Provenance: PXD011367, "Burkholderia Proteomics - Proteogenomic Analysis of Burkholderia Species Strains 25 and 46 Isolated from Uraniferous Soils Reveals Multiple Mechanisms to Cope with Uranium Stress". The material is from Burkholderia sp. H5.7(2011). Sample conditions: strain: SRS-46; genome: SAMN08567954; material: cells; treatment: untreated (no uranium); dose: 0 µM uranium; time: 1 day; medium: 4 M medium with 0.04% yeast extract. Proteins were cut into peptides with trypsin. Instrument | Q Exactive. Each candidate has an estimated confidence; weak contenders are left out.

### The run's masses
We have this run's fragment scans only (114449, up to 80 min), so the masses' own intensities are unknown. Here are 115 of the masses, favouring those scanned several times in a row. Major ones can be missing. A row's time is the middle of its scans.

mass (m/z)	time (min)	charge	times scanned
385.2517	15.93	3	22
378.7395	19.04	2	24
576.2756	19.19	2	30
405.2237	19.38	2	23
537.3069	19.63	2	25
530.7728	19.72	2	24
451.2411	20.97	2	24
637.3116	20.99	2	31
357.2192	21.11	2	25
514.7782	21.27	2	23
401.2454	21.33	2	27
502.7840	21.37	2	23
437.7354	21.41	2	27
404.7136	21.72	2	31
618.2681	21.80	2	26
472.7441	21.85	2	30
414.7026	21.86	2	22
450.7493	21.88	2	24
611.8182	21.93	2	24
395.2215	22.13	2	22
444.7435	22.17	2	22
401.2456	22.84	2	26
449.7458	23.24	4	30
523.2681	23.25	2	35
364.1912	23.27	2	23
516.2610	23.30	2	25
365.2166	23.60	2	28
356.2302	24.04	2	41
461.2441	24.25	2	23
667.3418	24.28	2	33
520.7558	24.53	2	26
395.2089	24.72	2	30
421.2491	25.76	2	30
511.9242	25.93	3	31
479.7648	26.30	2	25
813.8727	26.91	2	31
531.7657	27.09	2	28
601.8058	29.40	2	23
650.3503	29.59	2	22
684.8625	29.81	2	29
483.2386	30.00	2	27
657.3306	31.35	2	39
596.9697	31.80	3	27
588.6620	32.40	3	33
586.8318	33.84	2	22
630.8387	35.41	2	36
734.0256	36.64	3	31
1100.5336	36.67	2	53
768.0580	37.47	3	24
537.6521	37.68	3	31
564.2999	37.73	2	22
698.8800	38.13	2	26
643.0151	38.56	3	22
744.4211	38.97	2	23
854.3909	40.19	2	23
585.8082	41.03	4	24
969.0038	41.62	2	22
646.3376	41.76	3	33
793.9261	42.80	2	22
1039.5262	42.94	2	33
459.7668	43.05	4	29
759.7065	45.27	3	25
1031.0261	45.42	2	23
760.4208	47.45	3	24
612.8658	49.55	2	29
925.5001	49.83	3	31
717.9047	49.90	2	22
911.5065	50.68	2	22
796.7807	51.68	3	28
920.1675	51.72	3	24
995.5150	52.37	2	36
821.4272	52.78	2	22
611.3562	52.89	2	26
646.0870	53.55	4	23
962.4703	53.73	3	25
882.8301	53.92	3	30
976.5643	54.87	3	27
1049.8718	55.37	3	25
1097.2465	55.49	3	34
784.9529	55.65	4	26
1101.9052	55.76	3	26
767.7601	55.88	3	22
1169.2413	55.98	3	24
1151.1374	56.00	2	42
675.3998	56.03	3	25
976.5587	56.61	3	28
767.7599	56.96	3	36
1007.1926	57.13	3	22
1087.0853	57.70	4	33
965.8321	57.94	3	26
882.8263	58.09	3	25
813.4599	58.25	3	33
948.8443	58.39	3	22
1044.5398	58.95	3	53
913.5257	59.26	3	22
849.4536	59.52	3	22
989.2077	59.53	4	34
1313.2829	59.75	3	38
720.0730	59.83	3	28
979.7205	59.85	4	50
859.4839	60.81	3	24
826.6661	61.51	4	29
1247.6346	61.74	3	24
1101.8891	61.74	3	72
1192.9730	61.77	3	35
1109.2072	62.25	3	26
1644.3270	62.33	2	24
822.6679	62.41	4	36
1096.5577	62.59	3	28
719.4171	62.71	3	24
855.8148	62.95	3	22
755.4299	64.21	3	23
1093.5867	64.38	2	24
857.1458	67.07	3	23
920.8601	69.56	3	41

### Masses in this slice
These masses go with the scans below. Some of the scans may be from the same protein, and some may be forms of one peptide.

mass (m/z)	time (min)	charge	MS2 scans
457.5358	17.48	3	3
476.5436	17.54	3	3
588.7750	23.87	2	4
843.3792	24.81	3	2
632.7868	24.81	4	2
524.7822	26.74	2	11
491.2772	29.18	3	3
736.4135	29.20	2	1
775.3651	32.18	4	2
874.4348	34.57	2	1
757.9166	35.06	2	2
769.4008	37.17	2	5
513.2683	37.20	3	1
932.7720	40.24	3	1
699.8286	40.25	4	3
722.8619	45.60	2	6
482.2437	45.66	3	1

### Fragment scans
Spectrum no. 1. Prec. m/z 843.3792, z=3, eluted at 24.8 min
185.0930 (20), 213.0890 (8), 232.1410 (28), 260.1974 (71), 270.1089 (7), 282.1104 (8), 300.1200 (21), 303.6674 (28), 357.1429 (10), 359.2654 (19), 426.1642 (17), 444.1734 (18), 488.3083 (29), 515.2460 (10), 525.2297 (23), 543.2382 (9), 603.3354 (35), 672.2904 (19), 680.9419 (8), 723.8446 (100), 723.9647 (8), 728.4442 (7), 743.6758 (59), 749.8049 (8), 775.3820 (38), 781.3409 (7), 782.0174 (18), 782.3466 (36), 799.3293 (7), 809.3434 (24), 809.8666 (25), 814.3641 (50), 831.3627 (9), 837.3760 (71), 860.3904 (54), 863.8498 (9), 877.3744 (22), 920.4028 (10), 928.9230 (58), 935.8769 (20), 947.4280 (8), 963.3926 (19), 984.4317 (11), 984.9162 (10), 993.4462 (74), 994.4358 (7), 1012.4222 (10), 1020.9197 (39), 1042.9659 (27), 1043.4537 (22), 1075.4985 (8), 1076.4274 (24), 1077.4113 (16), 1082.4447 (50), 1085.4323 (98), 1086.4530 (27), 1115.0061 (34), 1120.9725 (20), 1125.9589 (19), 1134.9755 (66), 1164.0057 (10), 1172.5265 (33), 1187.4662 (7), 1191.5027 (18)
First choice: SPDGSVEHTGDNRTGAGDGDDEVIK [0.98]
Fragment ions: 185.0930 = b2 | 213.0890 = PD internal | 260.1974 = y2 | 270.1089 = PDG internal | 282.1104 = b3-18 | 300.1200 = b3 | 357.1429 = b4 | 359.2654 = y3 | 426.1642 = b5-18 | 444.1734 = b5 | 488.3083 = y4 | 515.2460 = a6 | 525.2297 = b6-18 | 543.2382 = b6 | 603.3354 = y5 | 672.2904 = b7 | 723.8446 = y14^2 | 743.6758 = y22^3 | 775.3820 = y7 | 782.0174 = y23^3 | 782.3466 = b16-18^2 | 809.3434 = b8 | 809.8666 = y16^2 | 814.3641 = y24^3 | 837.3760 = precursor-18^3 | 860.3904 = y17^2 | 877.3744 = b18^2 | 920.4028 = y18-17^2 | 928.9230 = y18^2 | 947.4280 = y9 | 963.3926 = b20^2 | 984.4317 = y19-18^2 | 984.9162 = y19-17^2 | 993.4462 = y19^2 | 1020.9197 = b21^2 | 1042.9659 = y20^2 | 1075.4985 = y11 | 1076.4274 = b22-18^2 | 1082.4447 = b11 | 1085.4323 = b22^2 | 1115.0061 = y22^2 | 1125.9589 = b23-18^2 | 1134.9755 = b23^2 | 1164.0057 = y23-17^2 | 1172.5265 = y23^2 | 1191.5027 = b24^2

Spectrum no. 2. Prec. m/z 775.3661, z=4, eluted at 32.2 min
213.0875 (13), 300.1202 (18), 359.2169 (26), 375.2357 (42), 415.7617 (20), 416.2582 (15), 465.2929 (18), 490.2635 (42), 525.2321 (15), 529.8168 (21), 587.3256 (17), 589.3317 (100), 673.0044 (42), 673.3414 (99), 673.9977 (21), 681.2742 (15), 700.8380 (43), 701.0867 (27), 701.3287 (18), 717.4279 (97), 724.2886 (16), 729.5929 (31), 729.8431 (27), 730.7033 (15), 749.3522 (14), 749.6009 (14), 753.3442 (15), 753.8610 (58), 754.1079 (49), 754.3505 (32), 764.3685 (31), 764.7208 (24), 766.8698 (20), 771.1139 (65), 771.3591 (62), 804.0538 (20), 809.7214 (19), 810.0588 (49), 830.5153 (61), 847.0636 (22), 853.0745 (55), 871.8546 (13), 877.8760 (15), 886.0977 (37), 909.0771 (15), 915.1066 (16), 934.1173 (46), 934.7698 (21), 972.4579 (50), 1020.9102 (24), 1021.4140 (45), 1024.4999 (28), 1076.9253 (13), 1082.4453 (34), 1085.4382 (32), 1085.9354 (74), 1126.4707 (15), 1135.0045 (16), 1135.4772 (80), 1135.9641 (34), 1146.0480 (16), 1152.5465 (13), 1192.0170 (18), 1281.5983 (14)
Compared with scan 1, the neutral mass is about 570.32 Da heavier. The peaks in common include scan 1's b3, b11, b21^2 and b22^2. Moved by the same mass: scan 1's y2 to 830.5153 (y7 here).
First choice: SPDGSVEHTGDNRTGAGDGDDEVIKVDLSR [0.90]
Fragment ions: 300.1202 = b3 | 359.2169 = y6^2 | 375.2357 = y3 | 415.7617 = y7^2 | 465.2929 = y8^2 | 490.2635 = y4 | 525.2321 = b6-18 | 529.8168 = y9^2 | 587.3256 = y10^2 | 589.3317 = y5 | 673.0044 = y19^3 | 673.3414 = y19^3 13C | 717.4279 = y6 | 771.1139 = precursor-17^4 | 771.3591 = precursor-17^4 13C | 809.7214 = y23^3 | 810.0588 = y23^3 13C | 830.5153 = y7 | 1020.9102 = b21^2 | 1021.4140 = b21^2 13C | 1076.9253 = b22-17^2 | 1082.4453 = b11 | 1085.4382 = b22^2 | 1085.9354 = b22^2 13C

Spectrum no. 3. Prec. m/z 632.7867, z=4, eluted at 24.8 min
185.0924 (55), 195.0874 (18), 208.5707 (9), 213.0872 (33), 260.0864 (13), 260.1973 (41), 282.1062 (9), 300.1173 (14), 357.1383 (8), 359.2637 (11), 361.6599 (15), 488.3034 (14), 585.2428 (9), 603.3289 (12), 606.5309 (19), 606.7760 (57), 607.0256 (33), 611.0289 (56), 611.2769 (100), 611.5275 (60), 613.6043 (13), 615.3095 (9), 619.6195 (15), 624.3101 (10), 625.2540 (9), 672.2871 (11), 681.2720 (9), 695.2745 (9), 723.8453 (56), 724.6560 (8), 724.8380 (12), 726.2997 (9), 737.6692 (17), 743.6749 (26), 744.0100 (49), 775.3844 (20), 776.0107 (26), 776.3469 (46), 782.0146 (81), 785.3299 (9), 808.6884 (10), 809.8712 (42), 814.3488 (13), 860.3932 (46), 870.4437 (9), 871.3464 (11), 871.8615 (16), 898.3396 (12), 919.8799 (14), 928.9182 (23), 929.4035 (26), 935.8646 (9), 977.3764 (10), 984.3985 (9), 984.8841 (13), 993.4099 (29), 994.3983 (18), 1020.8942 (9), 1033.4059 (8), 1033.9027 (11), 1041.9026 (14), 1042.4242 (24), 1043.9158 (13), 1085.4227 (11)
The same neutral mass as scan 1, in a different charge state and at about the same time. Shared peaks include scan 1's y5, y7, y14^2, y16^2, y17^2, y18^2, y22^3 and y23^3.
First choice: SPDGSVEHTGDNRTGAGDGDDEVIK [0.99]
Fragment ions: 185.0924 = b2 | 260.0864 = DGS internal | 260.1973 = y2 | 282.1062 = b3-18 | 300.1173 = b3 | 357.1383 = b4 | 359.2637 = y3 | 488.3034 = y4 | 585.2428 = b18^3 | 603.3289 = y5 | 611.0289 = y24^4 | 611.2769 = y24^4 13C | 611.5275 = y24^4 13C2 | 619.6195 = y18^3 | 672.2871 = b7 | 723.8453 = y14^2 | 724.6560 = y21^3 | 743.6749 = y22^3 | 744.0100 = y22^3 13C | 775.3844 = y7 | 782.0146 = y23^3 | 809.8712 = y16^2 | 860.3932 = y17^2 | 928.9182 = y18^2 | 929.4035 = y9-18 | 1020.8942 = b21^2 | 1085.4227 = b22^2

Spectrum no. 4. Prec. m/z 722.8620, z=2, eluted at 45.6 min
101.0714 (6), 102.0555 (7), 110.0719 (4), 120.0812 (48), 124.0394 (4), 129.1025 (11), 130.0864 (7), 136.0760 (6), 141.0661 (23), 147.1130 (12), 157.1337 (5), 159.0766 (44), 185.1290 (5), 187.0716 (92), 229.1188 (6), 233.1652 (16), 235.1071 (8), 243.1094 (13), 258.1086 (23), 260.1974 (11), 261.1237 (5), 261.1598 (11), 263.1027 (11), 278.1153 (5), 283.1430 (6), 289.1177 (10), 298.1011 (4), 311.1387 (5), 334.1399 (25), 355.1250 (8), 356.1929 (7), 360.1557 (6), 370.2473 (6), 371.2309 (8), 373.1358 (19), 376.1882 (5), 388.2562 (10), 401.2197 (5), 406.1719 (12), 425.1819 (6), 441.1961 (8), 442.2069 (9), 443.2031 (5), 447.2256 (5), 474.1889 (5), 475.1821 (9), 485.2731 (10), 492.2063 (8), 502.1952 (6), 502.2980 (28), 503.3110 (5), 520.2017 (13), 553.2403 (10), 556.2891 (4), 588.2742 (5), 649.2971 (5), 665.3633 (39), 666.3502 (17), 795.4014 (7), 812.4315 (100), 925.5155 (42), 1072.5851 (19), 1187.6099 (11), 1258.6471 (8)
First choice: no reliable match

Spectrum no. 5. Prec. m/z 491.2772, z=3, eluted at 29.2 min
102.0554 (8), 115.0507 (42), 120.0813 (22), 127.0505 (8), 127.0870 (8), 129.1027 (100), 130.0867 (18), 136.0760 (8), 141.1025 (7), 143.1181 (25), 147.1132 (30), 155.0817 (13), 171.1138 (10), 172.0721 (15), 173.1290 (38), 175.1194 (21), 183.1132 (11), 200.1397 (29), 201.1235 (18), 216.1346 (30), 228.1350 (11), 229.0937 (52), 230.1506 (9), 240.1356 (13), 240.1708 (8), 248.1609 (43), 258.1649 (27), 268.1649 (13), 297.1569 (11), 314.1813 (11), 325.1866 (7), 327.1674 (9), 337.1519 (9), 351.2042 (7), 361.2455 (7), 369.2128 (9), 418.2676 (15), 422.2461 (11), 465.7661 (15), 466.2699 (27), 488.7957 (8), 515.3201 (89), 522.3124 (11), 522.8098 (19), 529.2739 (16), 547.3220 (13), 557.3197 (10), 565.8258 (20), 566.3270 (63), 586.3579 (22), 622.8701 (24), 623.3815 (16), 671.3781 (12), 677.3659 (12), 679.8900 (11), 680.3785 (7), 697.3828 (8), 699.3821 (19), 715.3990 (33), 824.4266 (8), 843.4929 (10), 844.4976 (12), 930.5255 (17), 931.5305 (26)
First choice: GGNLSLSKEAPGLTK [0.99]
Fragment ions: 102.0554 = E immonium | 115.0507 = b2 | 127.0870 = PG-28 internal | 129.1027 = y1-18 | 130.0867 = y1-17 | 143.1181 = GL-28 internal | 147.1132 = y1 | 155.0817 = PG internal | 171.1138 = GL internal | 172.0721 = GN internal | 200.1397 = NL-28 internal | 201.1235 = y4-17^2 | 216.1346 = SK internal | 228.1350 = NL internal | 229.0937 = b3 | 230.1506 = y2-18 | 248.1609 = y2 | 258.1649 = y5^2 | 268.1649 = PGL internal | 361.2455 = y3 | 369.2128 = PGLT internal | 418.2676 = y4 | 465.7661 = y9^2 | 515.3201 = y5 | 522.3124 = y10^2 | 565.8258 = y11^2 | 586.3579 = y6 | 697.3828 = y7-18 | 699.3821 = y14-17^2 | 715.3990 = y7 | 843.4929 = y8 | 930.5255 = y9

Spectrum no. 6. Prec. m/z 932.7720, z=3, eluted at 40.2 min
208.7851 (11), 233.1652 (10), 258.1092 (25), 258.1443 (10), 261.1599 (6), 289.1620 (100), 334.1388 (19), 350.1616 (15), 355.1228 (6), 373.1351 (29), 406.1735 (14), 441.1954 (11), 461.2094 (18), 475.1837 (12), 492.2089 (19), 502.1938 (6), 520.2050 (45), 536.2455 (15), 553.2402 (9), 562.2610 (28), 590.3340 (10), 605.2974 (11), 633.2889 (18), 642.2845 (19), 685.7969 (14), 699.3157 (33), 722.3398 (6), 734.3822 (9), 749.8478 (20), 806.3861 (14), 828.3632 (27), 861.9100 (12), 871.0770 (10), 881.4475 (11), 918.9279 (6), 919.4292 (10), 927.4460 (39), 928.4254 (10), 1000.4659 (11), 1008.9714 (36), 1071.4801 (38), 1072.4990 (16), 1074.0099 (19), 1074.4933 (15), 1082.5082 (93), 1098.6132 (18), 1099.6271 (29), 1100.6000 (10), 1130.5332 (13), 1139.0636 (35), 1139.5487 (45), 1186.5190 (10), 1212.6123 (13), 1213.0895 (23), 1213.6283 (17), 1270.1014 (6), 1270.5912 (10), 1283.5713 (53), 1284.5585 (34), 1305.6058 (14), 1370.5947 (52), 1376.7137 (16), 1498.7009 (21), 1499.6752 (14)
First choice: no peptide assigned

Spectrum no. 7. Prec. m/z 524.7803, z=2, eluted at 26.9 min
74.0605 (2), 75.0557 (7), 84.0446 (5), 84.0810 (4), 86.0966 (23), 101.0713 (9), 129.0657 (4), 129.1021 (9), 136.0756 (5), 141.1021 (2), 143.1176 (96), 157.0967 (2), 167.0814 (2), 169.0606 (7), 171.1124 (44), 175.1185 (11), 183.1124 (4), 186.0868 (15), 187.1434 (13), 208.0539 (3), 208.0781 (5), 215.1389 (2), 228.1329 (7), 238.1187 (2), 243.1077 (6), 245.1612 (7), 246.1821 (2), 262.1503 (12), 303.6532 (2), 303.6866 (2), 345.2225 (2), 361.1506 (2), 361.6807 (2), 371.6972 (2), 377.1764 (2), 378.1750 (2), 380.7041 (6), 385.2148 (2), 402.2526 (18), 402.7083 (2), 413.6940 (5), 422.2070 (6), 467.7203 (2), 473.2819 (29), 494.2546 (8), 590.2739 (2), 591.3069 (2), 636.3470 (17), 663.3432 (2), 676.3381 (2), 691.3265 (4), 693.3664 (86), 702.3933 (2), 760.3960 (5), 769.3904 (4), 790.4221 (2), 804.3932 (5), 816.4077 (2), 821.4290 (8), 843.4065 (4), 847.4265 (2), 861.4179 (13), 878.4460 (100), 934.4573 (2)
First choice: AVGQGYAGGLR [0.99]
Fragment ions: 84.0446 = Q-17 immonium | 86.0966 = L/I immonium | 101.0713 = Q immonium | 129.0657 = AG internal | 129.1021 = VG-28 internal | 136.0756 = Y immonium | 143.1176 = a2 | 157.0967 = VG internal | 171.1124 = b2 | 175.1185 = y1 | 186.0868 = GQ internal | 228.1329 = b3 | 243.1077 = GQG internal | 345.2225 = y3 | 385.2148 = y4-17 | 402.7083 = y8-17^2 | 473.2819 = y5 | 636.3470 = y6 | 676.3381 = y7-17 | 693.3664 = y7 | 804.3932 = y8-17 | 821.4290 = y8 | 861.4179 = y9-17 | 878.4460 = y9

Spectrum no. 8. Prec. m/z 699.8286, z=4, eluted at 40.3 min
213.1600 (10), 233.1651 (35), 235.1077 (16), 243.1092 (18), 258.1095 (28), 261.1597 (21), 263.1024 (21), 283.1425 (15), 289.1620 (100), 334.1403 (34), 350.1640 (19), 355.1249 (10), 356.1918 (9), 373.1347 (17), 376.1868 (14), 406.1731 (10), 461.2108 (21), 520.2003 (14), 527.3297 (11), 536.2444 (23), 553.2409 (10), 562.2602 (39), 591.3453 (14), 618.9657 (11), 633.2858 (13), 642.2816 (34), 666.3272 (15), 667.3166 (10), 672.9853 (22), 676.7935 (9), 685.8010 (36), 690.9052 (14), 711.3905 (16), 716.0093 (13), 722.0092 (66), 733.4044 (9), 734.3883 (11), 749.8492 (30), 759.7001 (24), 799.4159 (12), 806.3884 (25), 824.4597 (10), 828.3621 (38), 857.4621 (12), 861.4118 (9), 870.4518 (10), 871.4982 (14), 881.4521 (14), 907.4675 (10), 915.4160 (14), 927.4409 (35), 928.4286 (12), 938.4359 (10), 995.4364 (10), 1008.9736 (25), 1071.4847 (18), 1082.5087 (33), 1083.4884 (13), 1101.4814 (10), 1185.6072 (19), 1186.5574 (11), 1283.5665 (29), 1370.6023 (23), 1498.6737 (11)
First choice: no peptide assigned

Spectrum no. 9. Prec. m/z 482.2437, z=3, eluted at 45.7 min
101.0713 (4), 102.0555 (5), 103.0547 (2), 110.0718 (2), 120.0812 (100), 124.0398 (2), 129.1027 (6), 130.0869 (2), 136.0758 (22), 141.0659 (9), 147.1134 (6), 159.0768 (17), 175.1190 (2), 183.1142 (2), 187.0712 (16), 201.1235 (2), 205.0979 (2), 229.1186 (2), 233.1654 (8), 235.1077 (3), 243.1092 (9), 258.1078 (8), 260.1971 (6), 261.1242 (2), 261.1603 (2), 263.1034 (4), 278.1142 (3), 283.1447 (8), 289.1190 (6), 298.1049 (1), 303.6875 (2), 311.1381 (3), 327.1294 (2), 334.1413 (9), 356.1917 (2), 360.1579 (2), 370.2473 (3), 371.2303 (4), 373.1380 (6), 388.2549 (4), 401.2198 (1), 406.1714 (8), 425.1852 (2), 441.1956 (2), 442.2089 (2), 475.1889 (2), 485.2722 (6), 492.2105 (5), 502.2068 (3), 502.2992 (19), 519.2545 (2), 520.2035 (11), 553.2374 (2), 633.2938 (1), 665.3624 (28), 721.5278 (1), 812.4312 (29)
First choice: no reliable match

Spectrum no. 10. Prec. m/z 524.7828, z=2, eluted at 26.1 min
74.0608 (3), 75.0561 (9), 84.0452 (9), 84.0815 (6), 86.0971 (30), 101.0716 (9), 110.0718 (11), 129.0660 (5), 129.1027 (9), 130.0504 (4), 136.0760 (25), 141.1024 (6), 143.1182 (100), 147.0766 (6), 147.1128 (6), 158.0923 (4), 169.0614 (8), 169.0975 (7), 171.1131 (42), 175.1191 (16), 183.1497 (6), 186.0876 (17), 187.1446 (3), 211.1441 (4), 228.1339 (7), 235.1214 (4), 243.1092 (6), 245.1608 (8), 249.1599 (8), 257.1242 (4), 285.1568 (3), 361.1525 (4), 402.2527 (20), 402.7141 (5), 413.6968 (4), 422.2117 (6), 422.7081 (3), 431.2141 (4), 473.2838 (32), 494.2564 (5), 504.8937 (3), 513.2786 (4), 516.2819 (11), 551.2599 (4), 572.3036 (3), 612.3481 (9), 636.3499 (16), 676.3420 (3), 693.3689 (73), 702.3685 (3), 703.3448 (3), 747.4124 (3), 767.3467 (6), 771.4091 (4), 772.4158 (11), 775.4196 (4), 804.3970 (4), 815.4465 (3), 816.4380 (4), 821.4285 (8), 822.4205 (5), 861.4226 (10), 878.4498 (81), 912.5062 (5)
The same precursor as scan 7. The peaks in common include scan 7's b2, b3, y1, y5, y6, y7, y8 and y9.
First choice: AVGQGYAGGLR [0.99]
Fragment ions: 84.0452 = Q-17 immonium | 86.0971 = L/I immonium | 101.0716 = Q immonium | 129.0660 = AG internal | 136.0760 = Y immonium | 143.1182 = a2 | 158.0923 = y1-17 | 171.1131 = b2 | 175.1191 = y1 | 186.0876 = GQ internal | 228.1339 = b3 | 243.1092 = GQG internal | 285.1568 = VGQ internal | 431.2141 = y9-17^2 | 473.2838 = y5 | 636.3499 = y6 | 676.3420 = y7-17 | 693.3689 = y7 | 804.3970 = y8-17 | 821.4285 = y8 | 861.4226 = y9-17 | 878.4498 = y9

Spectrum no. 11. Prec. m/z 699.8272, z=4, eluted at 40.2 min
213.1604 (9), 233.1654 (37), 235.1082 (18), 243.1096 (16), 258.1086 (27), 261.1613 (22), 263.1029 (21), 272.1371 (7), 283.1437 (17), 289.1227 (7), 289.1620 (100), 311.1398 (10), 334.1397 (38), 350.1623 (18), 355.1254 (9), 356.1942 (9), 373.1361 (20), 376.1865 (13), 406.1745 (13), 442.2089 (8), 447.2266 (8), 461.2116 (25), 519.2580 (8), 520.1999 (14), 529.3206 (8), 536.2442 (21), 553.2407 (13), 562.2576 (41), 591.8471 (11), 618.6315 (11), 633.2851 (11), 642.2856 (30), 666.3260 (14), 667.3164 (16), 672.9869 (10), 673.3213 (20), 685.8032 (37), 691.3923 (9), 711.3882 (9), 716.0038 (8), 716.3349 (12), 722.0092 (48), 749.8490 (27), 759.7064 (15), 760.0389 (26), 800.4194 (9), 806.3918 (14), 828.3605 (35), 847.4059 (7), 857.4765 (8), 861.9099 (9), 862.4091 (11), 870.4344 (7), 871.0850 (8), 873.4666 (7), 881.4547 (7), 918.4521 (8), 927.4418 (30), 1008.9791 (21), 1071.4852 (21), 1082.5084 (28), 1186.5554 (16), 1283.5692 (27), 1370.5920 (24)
First choice: unassigned

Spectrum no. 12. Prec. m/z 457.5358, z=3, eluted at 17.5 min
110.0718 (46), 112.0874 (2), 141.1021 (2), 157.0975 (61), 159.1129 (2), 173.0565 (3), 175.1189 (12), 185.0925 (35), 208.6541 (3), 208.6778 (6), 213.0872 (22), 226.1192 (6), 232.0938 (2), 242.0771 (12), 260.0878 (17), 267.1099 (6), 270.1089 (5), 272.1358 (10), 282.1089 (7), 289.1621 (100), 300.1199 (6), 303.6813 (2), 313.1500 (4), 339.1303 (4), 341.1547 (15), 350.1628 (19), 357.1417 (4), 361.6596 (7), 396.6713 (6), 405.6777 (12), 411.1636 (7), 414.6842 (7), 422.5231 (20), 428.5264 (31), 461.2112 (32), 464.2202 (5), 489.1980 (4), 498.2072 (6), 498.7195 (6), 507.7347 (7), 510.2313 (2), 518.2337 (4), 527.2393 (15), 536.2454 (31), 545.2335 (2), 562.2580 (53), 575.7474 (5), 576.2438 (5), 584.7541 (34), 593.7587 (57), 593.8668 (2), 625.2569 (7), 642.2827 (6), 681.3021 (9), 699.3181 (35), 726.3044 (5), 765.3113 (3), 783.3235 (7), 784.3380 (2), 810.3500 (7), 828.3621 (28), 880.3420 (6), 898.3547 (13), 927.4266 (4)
Compared with scan 1, the neutral mass is about 1157.53 Da lighter. The peaks in common include that scan's b2, b3 and b4. Shifted by that mass, divided by the ion's charge: scan 1's y18^2 to 350.1628 (y6^2 here), y19^2 to 414.6842 (y7^2 here), y22^2 to 536.2454 (y10^2 here), y23^2 to 593.7587 (y11^2 here), y24^3 to 428.5264 (y12^3 here).
First choice: SPDGSVEHTGDNR [0.99]
Fragment ions: 110.0718 = H immonium | 112.0874 = R-17 immonium | 157.0975 = a2 | 173.0565 = DG internal | 175.1189 = y1 | 185.0925 = b2 | 213.0872 = PD internal | 242.0771 = DGS-18 internal | 260.0878 = DGS internal | 267.1099 = EH internal | 270.1089 = PDG internal | 272.1358 = y2-17 | 282.1089 = b3-18 | 289.1621 = y2 | 300.1199 = b3 | 339.1303 = b4-18 | 341.1547 = y6-18^2 | 350.1628 = y6^2 | 357.1417 = b4 | 405.6777 = y7-18^2 | 411.1636 = HTGD internal | 414.6842 = y7^2 | 428.5264 = y12^3 | 461.2112 = y4 | 464.2202 = y8^2 | 507.7347 = y9^2 | 527.2393 = y10-18^2 | 536.2454 = y10^2 | 545.2335 = y5-17 | 562.2580 = y5 | 584.7541 = y11-18^2 | 593.7587 = y11^2 | 642.2827 = y12^2 | 681.3021 = y6-18 | 699.3181 = y6 | 810.3500 = y7-18 | 828.3621 = y7 | 927.4266 = y8

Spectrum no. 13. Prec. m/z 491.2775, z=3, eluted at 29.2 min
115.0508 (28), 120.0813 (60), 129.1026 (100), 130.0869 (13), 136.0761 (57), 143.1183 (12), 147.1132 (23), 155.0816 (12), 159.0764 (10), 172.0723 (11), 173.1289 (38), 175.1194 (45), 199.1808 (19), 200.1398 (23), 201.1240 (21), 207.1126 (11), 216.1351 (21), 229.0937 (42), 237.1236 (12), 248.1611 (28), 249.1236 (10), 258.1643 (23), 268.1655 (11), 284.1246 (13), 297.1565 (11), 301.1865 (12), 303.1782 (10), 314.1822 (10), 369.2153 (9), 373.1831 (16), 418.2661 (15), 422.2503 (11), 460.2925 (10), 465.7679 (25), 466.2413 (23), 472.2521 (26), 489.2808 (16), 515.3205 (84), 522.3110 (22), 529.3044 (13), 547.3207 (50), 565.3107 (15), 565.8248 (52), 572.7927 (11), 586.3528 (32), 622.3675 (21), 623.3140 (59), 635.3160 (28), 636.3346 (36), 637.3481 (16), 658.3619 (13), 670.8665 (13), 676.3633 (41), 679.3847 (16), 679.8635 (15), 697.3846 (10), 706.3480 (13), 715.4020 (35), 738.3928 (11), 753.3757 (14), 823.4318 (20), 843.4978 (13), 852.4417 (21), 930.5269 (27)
The same precursor as scan 5 and at about the same time. The peaks in common include scan 5's y5^2, y6, y7, y8, y9, y9^2, y10^2 and y11^2.
First choice: GGNLSLSKEAPGLTK [0.99]
Fragment ions: 115.0508 = b2 | 129.1026 = y1-18 | 130.0869 = y1-17 | 147.1132 = y1 | 201.1240 = y4-17^2 | 229.0937 = b3 | 248.1611 = y2 | 258.1643 = y5^2 | 268.1655 = PGL internal | 369.2153 = PGLT internal | 418.2661 = y4 | 422.2503 = y8^2 | 465.7679 = y9^2 | 515.3205 = y5 | 522.3110 = y10^2 | 565.8248 = y11^2 | 586.3528 = y6 | 622.3675 = y12^2 | 670.8665 = y13-17^2 | 679.3847 = y13^2 | 697.3846 = y7-18 | 715.4020 = y7 | 843.4978 = y8 | 930.5269 = y9
Probably co-isolated: RTDVYAQAVYQR/3 at m/z 490.59, with 175.1194 = y1 | 303.1782 = y2 | 373.1831 = b3 | 466.2413 = y3 | 472.2521 = b4 | 565.3107 = y4 | 635.3160 = b5

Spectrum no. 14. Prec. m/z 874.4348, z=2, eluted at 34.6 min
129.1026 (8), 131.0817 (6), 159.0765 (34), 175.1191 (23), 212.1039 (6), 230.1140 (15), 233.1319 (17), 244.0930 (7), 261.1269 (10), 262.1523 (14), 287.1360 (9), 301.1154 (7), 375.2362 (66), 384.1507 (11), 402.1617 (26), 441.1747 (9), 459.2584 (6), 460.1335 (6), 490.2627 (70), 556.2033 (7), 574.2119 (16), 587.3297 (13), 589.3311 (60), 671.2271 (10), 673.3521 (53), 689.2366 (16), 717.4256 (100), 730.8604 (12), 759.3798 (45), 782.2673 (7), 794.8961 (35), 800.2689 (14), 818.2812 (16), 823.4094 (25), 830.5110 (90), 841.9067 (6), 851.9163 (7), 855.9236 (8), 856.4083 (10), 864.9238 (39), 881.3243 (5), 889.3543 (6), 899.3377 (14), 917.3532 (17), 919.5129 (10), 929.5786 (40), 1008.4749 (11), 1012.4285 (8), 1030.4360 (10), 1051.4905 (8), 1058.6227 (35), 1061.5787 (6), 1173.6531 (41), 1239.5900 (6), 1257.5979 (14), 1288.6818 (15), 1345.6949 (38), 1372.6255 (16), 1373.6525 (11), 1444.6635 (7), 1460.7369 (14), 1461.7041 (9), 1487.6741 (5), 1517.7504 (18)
First choice: TGAGDGDDEVIKVDLSR selected as M+1 [0.99]
Fragment ions: 131.0817 = a2 | 159.0765 = b2 | 175.1191 = y1 | 212.1039 = b3-18 | 230.1140 = b3 | 244.0930 = AGD internal | 262.1523 = y2 | 287.1360 = b4 | 301.1154 = GAGD internal | 375.2362 = y3 | 384.1507 = b5-18 | 402.1617 = b5 | 441.1747 = b6-18 | 490.2627 = y4 | 556.2033 = b7-18 | 574.2119 = b7 | 587.3297 = y10^2 | 589.3311 = y5 | 671.2271 = b8-18 | 673.3521 = y12^2 | 689.2366 = b8 | 717.4256 = y6 | 730.8604 = y13^2 | 759.3798 = y14^2 | 794.8961 = y15^2 | 800.2689 = b9-18 | 818.2812 = b9 | 823.4094 = y16^2 | 830.5110 = y7 | 864.9238 = precursor-18^2 | 889.3543 = a10 | 899.3377 = b10-18 | 917.3532 = b10 | 929.5786 = y8 | 1012.4285 = b11-18 | 1030.4360 = b11 | 1058.6227 = y9 | 1173.6531 = y10 | 1239.5900 = b13-18 | 1257.5979 = b13 | 1288.6818 = y11 | 1345.6949 = y12 | 1372.6255 = b14 | 1460.7369 = y13 | 1517.7504 = y14

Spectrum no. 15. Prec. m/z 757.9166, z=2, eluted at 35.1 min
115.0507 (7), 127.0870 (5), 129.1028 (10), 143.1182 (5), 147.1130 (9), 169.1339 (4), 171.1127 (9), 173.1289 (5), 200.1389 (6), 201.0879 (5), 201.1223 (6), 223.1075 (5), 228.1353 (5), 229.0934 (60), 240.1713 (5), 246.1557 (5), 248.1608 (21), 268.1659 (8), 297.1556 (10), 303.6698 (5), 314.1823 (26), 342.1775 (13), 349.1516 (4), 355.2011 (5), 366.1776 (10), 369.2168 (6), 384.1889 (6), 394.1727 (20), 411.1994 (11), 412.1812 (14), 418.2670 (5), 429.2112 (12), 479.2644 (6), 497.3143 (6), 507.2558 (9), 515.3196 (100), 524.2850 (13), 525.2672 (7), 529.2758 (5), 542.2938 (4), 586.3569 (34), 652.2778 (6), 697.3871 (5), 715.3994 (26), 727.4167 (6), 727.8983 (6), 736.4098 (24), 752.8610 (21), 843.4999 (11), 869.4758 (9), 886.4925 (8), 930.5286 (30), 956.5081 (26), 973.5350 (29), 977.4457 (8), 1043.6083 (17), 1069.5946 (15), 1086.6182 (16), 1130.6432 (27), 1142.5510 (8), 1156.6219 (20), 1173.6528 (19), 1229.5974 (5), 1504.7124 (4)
Relative to scan 13, this peptide measures about 43.01 Da heavier. The peaks in common include that scan's b2, b3, y1, y2, y4, y5, y6 and y7. Shifted by that mass: scan 13's y8 to 886.4925, y9 to 973.5350.
First choice: GGNLSLSK[Carbamyl]EAPGLTK [0.90]
Fragment ions: 115.0507 = b2 | 129.1028 = y1-18 | 143.1182 = GL-28 internal | 147.1130 = y1 | 171.1127 = GL internal | 173.1289 = LS-28 internal | 200.1389 = NL-28 internal | 201.0879 = EA internal | 201.1223 = LS internal | 228.1353 = NL internal | 229.0934 = b3 | 248.1608 = y2 | 268.1659 = PGL internal | 314.1823 = a4 | 342.1775 = b4 | 369.2168 = PGLT internal | 411.1994 = b5-18 | 412.1812 = b5-17 | 418.2670 = y4 | 429.2112 = b5 | 497.3143 = y5-18 | 515.3196 = y5 | 524.2850 = b6-18 | 525.2672 = b6-17 | 542.2938 = b6 | 586.3569 = y6 | 697.3871 = y7-18 | 715.3994 = y7 | 869.4758 = y8-17 | 886.4925 = y8 | 956.5081 = y9-17 | 973.5350 = y9 | 1069.5946 = y10-17 | 1086.6182 = y10 | 1156.6219 = y11-17 | 1173.6528 = y11

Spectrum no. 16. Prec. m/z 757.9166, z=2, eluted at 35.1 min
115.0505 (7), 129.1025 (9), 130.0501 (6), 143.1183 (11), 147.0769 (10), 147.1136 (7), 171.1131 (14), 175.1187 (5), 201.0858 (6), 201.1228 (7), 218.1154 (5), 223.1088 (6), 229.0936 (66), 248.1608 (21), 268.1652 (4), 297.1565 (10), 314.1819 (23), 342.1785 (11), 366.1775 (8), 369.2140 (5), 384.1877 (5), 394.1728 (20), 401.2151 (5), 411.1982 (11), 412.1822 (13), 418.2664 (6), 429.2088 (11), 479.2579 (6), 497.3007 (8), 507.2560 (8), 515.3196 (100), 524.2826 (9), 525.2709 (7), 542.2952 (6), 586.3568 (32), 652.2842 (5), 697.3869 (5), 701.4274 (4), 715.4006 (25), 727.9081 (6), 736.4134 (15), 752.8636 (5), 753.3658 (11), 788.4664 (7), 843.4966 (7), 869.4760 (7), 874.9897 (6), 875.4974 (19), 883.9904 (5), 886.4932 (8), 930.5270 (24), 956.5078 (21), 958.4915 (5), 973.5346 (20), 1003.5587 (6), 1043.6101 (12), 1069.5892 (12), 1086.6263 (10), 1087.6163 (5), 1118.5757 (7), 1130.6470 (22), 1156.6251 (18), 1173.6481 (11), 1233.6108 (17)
Same precursor as scan 15 and at about the same time. The peaks in common include that scan's y4, y5, y6, y7, y8, y9, y10 and y11.
First choice: GGNLSLSK[Carbamyl]EAPGLTK [0.90]
Fragment ions: 115.0505 = b2 | 129.1025 = y1-18 | 143.1183 = GL-28 internal | 147.1136 = y1 | 171.1131 = GL internal | 201.0858 = EA internal | 201.1228 = LS internal | 229.0936 = b3 | 248.1608 = y2 | 268.1652 = PGL internal | 314.1819 = a4 | 342.1785 = b4 | 369.2140 = PGLT internal | 401.2151 = a5 | 411.1982 = b5-18 | 412.1822 = b5-17 | 418.2664 = y4 | 429.2088 = b5 | 515.3196 = y5 | 524.2826 = b6-18 | 525.2709 = b6-17 | 542.2952 = b6 | 586.3568 = y6 | 697.3869 = y7-18 | 715.4006 = y7 | 869.4760 = y8-17 | 886.4932 = y8 | 956.5078 = y9-17 | 973.5346 = y9 | 1069.5892 = y10-17 | 1086.6263 = y10 | 1156.6251 = y11-17 | 1173.6481 = y11

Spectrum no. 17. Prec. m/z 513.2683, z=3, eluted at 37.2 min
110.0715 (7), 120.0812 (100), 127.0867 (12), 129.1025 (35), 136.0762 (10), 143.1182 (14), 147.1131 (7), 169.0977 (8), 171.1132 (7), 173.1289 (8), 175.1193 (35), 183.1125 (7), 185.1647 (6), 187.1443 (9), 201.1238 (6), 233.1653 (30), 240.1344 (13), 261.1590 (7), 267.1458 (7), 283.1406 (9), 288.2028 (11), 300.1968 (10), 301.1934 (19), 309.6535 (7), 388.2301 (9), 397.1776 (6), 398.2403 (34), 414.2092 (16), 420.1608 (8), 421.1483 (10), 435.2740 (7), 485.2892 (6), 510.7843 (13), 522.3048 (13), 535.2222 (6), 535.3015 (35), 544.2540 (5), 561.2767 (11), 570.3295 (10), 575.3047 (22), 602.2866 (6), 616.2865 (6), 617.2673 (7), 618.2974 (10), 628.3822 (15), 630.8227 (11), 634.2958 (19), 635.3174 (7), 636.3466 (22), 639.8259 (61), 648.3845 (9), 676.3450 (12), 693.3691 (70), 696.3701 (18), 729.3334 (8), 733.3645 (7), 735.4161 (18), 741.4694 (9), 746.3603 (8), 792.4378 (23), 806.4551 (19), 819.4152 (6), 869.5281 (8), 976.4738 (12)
First choice: [Carbamyl]-KQNFGQVGNSFIR [0.45]; alternatively K[Carbamyl]QNFGQVGNSFIR [0.25]
Localization is not certain.
Fragment ions, assuming the first: 120.0812 = F immonium | 175.1193 = y1 | 283.1406 = b2-17 | 288.2028 = y2 | 309.6535 = b5^2 | 414.2092 = b3 | 435.2740 = y3 | 522.3048 = y4 | 544.2540 = b4-17 | 561.2767 = b4 | 618.2974 = b5 | 636.3466 = y5 | 676.3450 = y6-17 | 693.3691 = y6 | 729.3334 = b6-17 | 746.3603 = b6 | 792.4378 = y7

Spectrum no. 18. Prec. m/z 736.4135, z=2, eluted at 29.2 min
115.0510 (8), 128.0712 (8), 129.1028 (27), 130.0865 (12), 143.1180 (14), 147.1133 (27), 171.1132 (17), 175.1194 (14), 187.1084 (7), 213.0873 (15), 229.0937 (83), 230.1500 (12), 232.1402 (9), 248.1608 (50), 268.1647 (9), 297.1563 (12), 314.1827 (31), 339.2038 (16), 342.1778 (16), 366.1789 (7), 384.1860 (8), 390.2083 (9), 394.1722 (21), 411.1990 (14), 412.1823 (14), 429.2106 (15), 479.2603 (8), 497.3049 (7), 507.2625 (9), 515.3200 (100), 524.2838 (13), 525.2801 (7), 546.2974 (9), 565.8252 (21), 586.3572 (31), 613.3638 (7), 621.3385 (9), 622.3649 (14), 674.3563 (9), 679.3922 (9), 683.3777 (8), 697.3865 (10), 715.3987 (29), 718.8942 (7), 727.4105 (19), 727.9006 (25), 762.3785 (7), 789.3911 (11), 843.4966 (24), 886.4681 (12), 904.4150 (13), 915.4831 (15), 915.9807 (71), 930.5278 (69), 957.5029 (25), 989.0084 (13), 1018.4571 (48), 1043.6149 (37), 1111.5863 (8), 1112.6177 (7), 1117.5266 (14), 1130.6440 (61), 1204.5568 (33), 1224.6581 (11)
Same neutral mass as scan 13, at another charge and at about the same time. The peaks in common include that scan's y5, y6, y7, y8, y9, y11^2, y12^2 and y13^2.
First choice: GGNLSLSKEAPGLTK [0.99]
Fragment ions: 115.0510 = b2 | 129.1028 = y1-18 | 130.0865 = y1-17 | 143.1180 = GL-28 internal | 147.1133 = y1 | 171.1132 = GL internal | 229.0937 = b3 | 230.1500 = y2-18 | 248.1608 = y2 | 268.1647 = PGL internal | 314.1827 = a4 | 339.2038 = APGL internal | 342.1778 = b4 | 411.1990 = b5-18 | 412.1823 = b5-17 | 429.2106 = b5 | 497.3049 = y5-18 | 515.3200 = y5 | 524.2838 = b6-18 | 565.8252 = y11^2 | 586.3572 = y6 | 613.3638 = y12-18^2 | 622.3649 = y12^2 | 679.3922 = y13^2 | 697.3865 = y7-18 | 715.3987 = y7 | 727.4105 = precursor-18^2 | 727.9006 = precursor-17^2 | 843.4966 = y8 | 886.4681 = b9 | 930.5278 = y9 | 957.5029 = b10 | 1043.6149 = y10 | 1111.5863 = b12 | 1130.6440 = y11 | 1224.6581 = b13

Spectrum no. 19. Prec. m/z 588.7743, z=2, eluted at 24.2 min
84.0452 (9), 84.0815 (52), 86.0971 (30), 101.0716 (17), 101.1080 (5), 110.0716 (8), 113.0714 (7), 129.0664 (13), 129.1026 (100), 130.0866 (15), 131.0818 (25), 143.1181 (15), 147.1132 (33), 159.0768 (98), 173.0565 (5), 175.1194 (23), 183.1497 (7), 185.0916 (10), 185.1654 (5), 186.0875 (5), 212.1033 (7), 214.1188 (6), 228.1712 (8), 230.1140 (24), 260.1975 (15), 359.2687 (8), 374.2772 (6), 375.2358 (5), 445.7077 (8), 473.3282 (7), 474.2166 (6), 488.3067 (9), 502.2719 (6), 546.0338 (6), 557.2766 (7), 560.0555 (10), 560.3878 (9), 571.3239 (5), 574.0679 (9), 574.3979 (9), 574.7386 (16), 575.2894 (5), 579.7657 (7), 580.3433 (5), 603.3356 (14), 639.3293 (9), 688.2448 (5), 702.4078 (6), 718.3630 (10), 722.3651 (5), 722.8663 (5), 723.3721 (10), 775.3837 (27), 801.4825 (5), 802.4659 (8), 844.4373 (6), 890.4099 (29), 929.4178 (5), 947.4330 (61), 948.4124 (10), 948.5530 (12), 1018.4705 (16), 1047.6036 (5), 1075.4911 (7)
Relative to scan 1, this peptide measures about 1351.58 Da lighter. Recurring here: that scan's y2, y3, y4, y5, y7, y9 and y11.
First choice: TGAGDGDDEVIK [0.99]
Fragment ions: 84.0452 = E-18 immonium | 84.0815 = K-17 immonium | 86.0971 = L/I immonium | 101.0716 = GA-28 internal | 101.1080 = K immonium | 129.0664 = GA internal | 129.1026 = y1-18 | 130.0866 = y1-17 | 131.0818 = a2 | 147.1132 = y1 | 159.0768 = b2 | 173.0565 = GD internal | 186.0875 = GAG internal | 212.1033 = b3-18 | 230.1140 = b3 | 260.1975 = y2 | 359.2687 = y3 | 445.7077 = y8^2 | 474.2166 = y9^2 | 488.3067 = y4 | 579.7657 = precursor-18^2 | 603.3356 = y5 | 718.3630 = y6 | 775.3837 = y7 | 890.4099 = y8 | 929.4178 = y9-18 | 947.4330 = y9 | 1018.4705 = y10 | 1075.4911 = y11

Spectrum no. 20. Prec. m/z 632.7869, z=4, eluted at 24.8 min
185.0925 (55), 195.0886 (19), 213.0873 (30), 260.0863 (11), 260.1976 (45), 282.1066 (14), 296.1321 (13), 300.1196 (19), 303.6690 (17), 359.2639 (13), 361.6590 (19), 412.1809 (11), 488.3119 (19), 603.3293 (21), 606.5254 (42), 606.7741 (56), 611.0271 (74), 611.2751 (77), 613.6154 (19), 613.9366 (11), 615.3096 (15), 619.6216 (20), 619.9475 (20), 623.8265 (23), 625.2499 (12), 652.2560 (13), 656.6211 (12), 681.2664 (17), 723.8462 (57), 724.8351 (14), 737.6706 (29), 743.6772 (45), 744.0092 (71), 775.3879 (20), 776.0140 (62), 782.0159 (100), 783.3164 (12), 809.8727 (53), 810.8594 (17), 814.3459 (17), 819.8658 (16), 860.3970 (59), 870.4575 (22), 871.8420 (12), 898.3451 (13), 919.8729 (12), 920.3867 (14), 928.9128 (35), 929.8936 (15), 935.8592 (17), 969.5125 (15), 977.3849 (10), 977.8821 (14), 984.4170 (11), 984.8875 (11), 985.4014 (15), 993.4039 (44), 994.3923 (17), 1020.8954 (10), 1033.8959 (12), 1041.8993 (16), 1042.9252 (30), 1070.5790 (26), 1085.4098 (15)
Same precursor as scan 3 and at about the same time. Recurring here: scan 3's y14^2, y16^2, y17^2, y18^2, y18^3, y22^3, y23^3 and y24^4.
First choice: SPDGSVEHTGDNRTGAGDGDDEVIK [0.99]
Fragment ions: 185.0925 = b2 | 260.0863 = DGS internal | 260.1976 = y2 | 282.1066 = b3-18 | 300.1196 = b3 | 359.2639 = y3 | 488.3119 = y4 | 603.3293 = y5 | 611.0271 = y24^4 | 611.2751 = y24^4 13C | 619.6216 = y18^3 | 723.8462 = y14^2 | 743.6772 = y22^3 | 744.0092 = y22^3 13C | 775.3879 = y7 | 782.0159 = y23^3 | 809.8727 = y16^2 | 810.8594 = b17-18^2 | 819.8658 = b17^2 | 860.3970 = y17^2 | 928.9128 = y18^2 | 1020.8954 = b21^2 | 1085.4098 = b22^2

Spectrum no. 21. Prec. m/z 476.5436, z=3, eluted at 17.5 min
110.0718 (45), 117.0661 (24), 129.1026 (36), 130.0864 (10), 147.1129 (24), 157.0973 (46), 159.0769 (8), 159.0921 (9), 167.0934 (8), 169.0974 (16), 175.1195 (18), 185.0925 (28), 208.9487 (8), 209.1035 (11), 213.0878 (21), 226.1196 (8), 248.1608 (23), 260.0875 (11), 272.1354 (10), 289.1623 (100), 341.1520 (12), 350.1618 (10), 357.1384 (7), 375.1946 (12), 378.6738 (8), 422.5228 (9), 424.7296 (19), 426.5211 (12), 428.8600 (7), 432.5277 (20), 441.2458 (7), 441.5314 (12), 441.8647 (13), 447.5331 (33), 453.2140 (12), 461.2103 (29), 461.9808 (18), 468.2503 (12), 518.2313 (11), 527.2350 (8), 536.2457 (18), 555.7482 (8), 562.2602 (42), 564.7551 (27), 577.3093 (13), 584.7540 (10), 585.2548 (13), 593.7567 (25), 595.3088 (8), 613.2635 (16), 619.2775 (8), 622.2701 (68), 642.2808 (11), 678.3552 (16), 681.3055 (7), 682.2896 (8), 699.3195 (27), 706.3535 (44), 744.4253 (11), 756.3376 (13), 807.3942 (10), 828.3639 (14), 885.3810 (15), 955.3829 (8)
Against scan 12, the neutral mass is about 57.02 Da heavier. Shared peaks include scan 12's b2, b4, y1, y2, y4, y5, y6 and y6^2. Shifted by that mass, divided by the ion's charge: that scan's y7 to 885.3810, y9^2 to 536.2457, y10^2 to 564.7551, y11^2 to 622.2701, y12^3 to 447.5331.
First choice: SPDGSVE[Carbamidomethyl]HTGDNR [0.55]; alternatively SPDGSVEH[Carbamidomethyl]TGDNR [0.10]
Localization is not certain.
Fragment ions, assuming the first: 110.0718 = H immonium | 157.0973 = a2 | 159.0769 = TG internal | 175.1195 = y1 | 185.0925 = b2 | 213.0878 = PD internal | 260.0875 = DGS internal | 272.1354 = y2-17 | 289.1623 = y2 | 350.1618 = y6^2 | 357.1384 = b4 | 447.5331 = y12^3 | 461.2103 = y4 | 527.2350 = y9-18^2 | 536.2457 = y9^2 | 555.7482 = y10-18^2 | 562.2602 = y5 | 564.7551 = y10^2 | 613.2635 = y11-18^2 | 622.2701 = y11^2 | 681.3055 = y6-18 | 682.2896 = y6-17 | 699.3195 = y6 | 885.3810 = y7

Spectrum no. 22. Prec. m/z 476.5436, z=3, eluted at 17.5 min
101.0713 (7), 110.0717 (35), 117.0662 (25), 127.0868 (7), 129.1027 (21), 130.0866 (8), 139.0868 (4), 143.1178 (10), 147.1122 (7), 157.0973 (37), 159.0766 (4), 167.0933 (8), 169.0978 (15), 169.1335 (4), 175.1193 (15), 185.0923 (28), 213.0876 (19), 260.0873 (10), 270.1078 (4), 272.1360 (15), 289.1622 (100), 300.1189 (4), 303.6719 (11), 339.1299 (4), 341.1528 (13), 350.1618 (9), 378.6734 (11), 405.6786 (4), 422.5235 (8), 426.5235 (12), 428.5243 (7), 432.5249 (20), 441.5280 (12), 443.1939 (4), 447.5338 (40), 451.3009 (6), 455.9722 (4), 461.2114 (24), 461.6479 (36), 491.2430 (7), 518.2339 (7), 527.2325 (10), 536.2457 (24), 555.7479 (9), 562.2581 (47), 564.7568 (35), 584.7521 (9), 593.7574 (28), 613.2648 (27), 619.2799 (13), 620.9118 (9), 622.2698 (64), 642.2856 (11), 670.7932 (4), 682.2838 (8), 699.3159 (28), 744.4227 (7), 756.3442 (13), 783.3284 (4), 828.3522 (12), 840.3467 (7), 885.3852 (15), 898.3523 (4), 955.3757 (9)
First choice: SPDGSVEHTGD[Carbamidomethyl]NR [0.40]; alternatively SPDGSVEH[Carbamidomethyl]TGDNR [0.30]; alternatively SPDGSVE[Carbamidomethyl]HTGDNR [0.20]
Localization is not certain.
Fragment ions, assuming the first: 110.0717 = H immonium | 157.0973 = a2 | 159.0766 = TG internal | 175.1193 = y1 | 185.0923 = b2 | 213.0876 = PD internal | 260.0873 = DGS internal | 270.1078 = PDG internal | 272.1360 = y2-17 | 289.1622 = y2 | 300.1189 = b3 | 339.1299 = b4-18 | 378.6734 = y6^2 | 443.1939 = y7^2 | 447.5338 = y12^3 | 461.2114 = y3 | 518.2339 = y4 | 536.2457 = y9^2 | 555.7479 = y10-18^2 | 564.7568 = y10^2 | 613.2648 = y11-18^2 | 619.2799 = y5 | 622.2698 = y11^2 | 670.7932 = y12^2 | 756.3442 = y6 | 885.3852 = y7

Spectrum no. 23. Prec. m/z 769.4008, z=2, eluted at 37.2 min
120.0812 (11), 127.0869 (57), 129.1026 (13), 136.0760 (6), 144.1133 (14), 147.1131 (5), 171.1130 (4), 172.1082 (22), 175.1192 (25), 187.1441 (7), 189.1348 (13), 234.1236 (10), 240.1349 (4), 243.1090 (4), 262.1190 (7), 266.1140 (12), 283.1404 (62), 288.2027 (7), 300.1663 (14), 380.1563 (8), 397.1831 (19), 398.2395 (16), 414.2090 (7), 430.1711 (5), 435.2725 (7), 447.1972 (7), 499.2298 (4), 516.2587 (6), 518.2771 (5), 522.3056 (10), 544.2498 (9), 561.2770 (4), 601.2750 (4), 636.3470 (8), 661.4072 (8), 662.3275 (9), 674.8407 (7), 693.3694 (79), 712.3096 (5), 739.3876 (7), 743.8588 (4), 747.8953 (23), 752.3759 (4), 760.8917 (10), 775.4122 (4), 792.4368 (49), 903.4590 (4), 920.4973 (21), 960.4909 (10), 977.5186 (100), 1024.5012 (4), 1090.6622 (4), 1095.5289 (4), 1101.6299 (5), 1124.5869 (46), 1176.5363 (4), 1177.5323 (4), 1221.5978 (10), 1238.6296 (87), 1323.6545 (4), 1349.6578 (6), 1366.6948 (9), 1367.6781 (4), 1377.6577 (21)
First choice: K[Carbamyl]QNFGQVGNSFIR [0.70]; alternatively [Carbamyl]-KQNFGQVGNSFIR [0.20]
Localization is not certain.
Fragment ions, assuming the first: 120.0812 = F immonium | 144.1133 = a1 | 175.1192 = y1 | 234.1236 = NF-28 internal | 243.1090 = QN internal | 262.1190 = NF internal | 283.1404 = b2-17 | 288.2027 = y2 | 300.1663 = b2 | 397.1831 = b3-17 | 414.2090 = b3 | 435.2725 = y3 | 447.1972 = QNFG internal | 522.3056 = y4 | 544.2498 = b4-17 | 561.2770 = b4 | 601.2750 = b5-17 | 636.3470 = y5 | 674.8407 = y12-18^2 | 693.3694 = y6 | 760.8917 = precursor-17^2 | 775.4122 = y7-17 | 792.4368 = y7 | 920.4973 = y8 | 960.4909 = y9-17 | 977.5186 = y9 | 1124.5869 = y10 | 1221.5978 = y11-17 | 1238.6296 = y11 | 1349.6578 = y12-17 | 1366.6948 = y12

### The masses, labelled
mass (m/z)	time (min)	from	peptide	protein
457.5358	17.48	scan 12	SPDGSVEHTGDNR	Chemical-damaging agent resistance protein C (A0A108JAL7)
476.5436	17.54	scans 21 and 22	SPDGSVE[Carbamidomethyl]HTGDNR (uncertain)	Chemical-damaging agent resistance protein C (A0A108JAL7), if the peptide is right
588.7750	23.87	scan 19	TGAGDGDDEVIK	Chemical-damaging agent resistance protein C (A0A108JAL7)
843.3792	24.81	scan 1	SPDGSVEHTGDNRTGAGDGDDEVIK	Chemical-damaging agent resistance protein C (A0A108JAL7)
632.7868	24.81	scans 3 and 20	SPDGSVEHTGDNRTGAGDGDDEVIK	Chemical-damaging agent resistance protein C (A0A108JAL7)
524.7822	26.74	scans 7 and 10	AVGQGYAGGLR	Chemical-damaging agent resistance protein C (A0A108JAL7)
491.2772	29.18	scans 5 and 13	GGNLSLSKEAPGLTK	Chemical-damaging agent resistance protein C (A0A108JAL7)
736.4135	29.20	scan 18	GGNLSLSKEAPGLTK	Chemical-damaging agent resistance protein C (A0A108JAL7)
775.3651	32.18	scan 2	SPDGSVEHTGDNRTGAGDGDDEVIKVDLSR	Chemical-damaging agent resistance protein C (A0A108JAL7)
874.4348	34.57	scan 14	TGAGDGDDEVIKVDLSR selected as M+1	Chemical-damaging agent resistance protein C (A0A108JAL7)
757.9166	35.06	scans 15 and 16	GGNLSLSK[Carbamyl]EAPGLTK	Chemical-damaging agent resistance protein C (A0A108JAL7)
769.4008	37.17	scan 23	K[Carbamyl]QNFGQVGNSFIR (site uncertain)	Chemical-damaging agent resistance protein C (A0A108JAL7)
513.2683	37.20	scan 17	[Carbamyl]-KQNFGQVGNSFIR (only a guess)	Chemical-damaging agent resistance protein C (A0A108JAL7), if the peptide is right
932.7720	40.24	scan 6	not assigned	-
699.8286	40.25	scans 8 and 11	not assigned	-
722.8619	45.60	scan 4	not assigned	-
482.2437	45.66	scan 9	not assigned	-

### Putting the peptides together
- Scans 1, 2, 3, 5, 7, 10, 12, 13, 14, 15, 16, 18, 19, 20, 22 and 23: 8 peptides of Chemical-damaging agent resistance protein C (WJ33_12095, A0A108JAL7, Burkholderia ubonensis). These scans cover residues 8-22, 68-97, 118-130 and 171-181 of its 191 residues. Scans 17 and 21 may belong here too.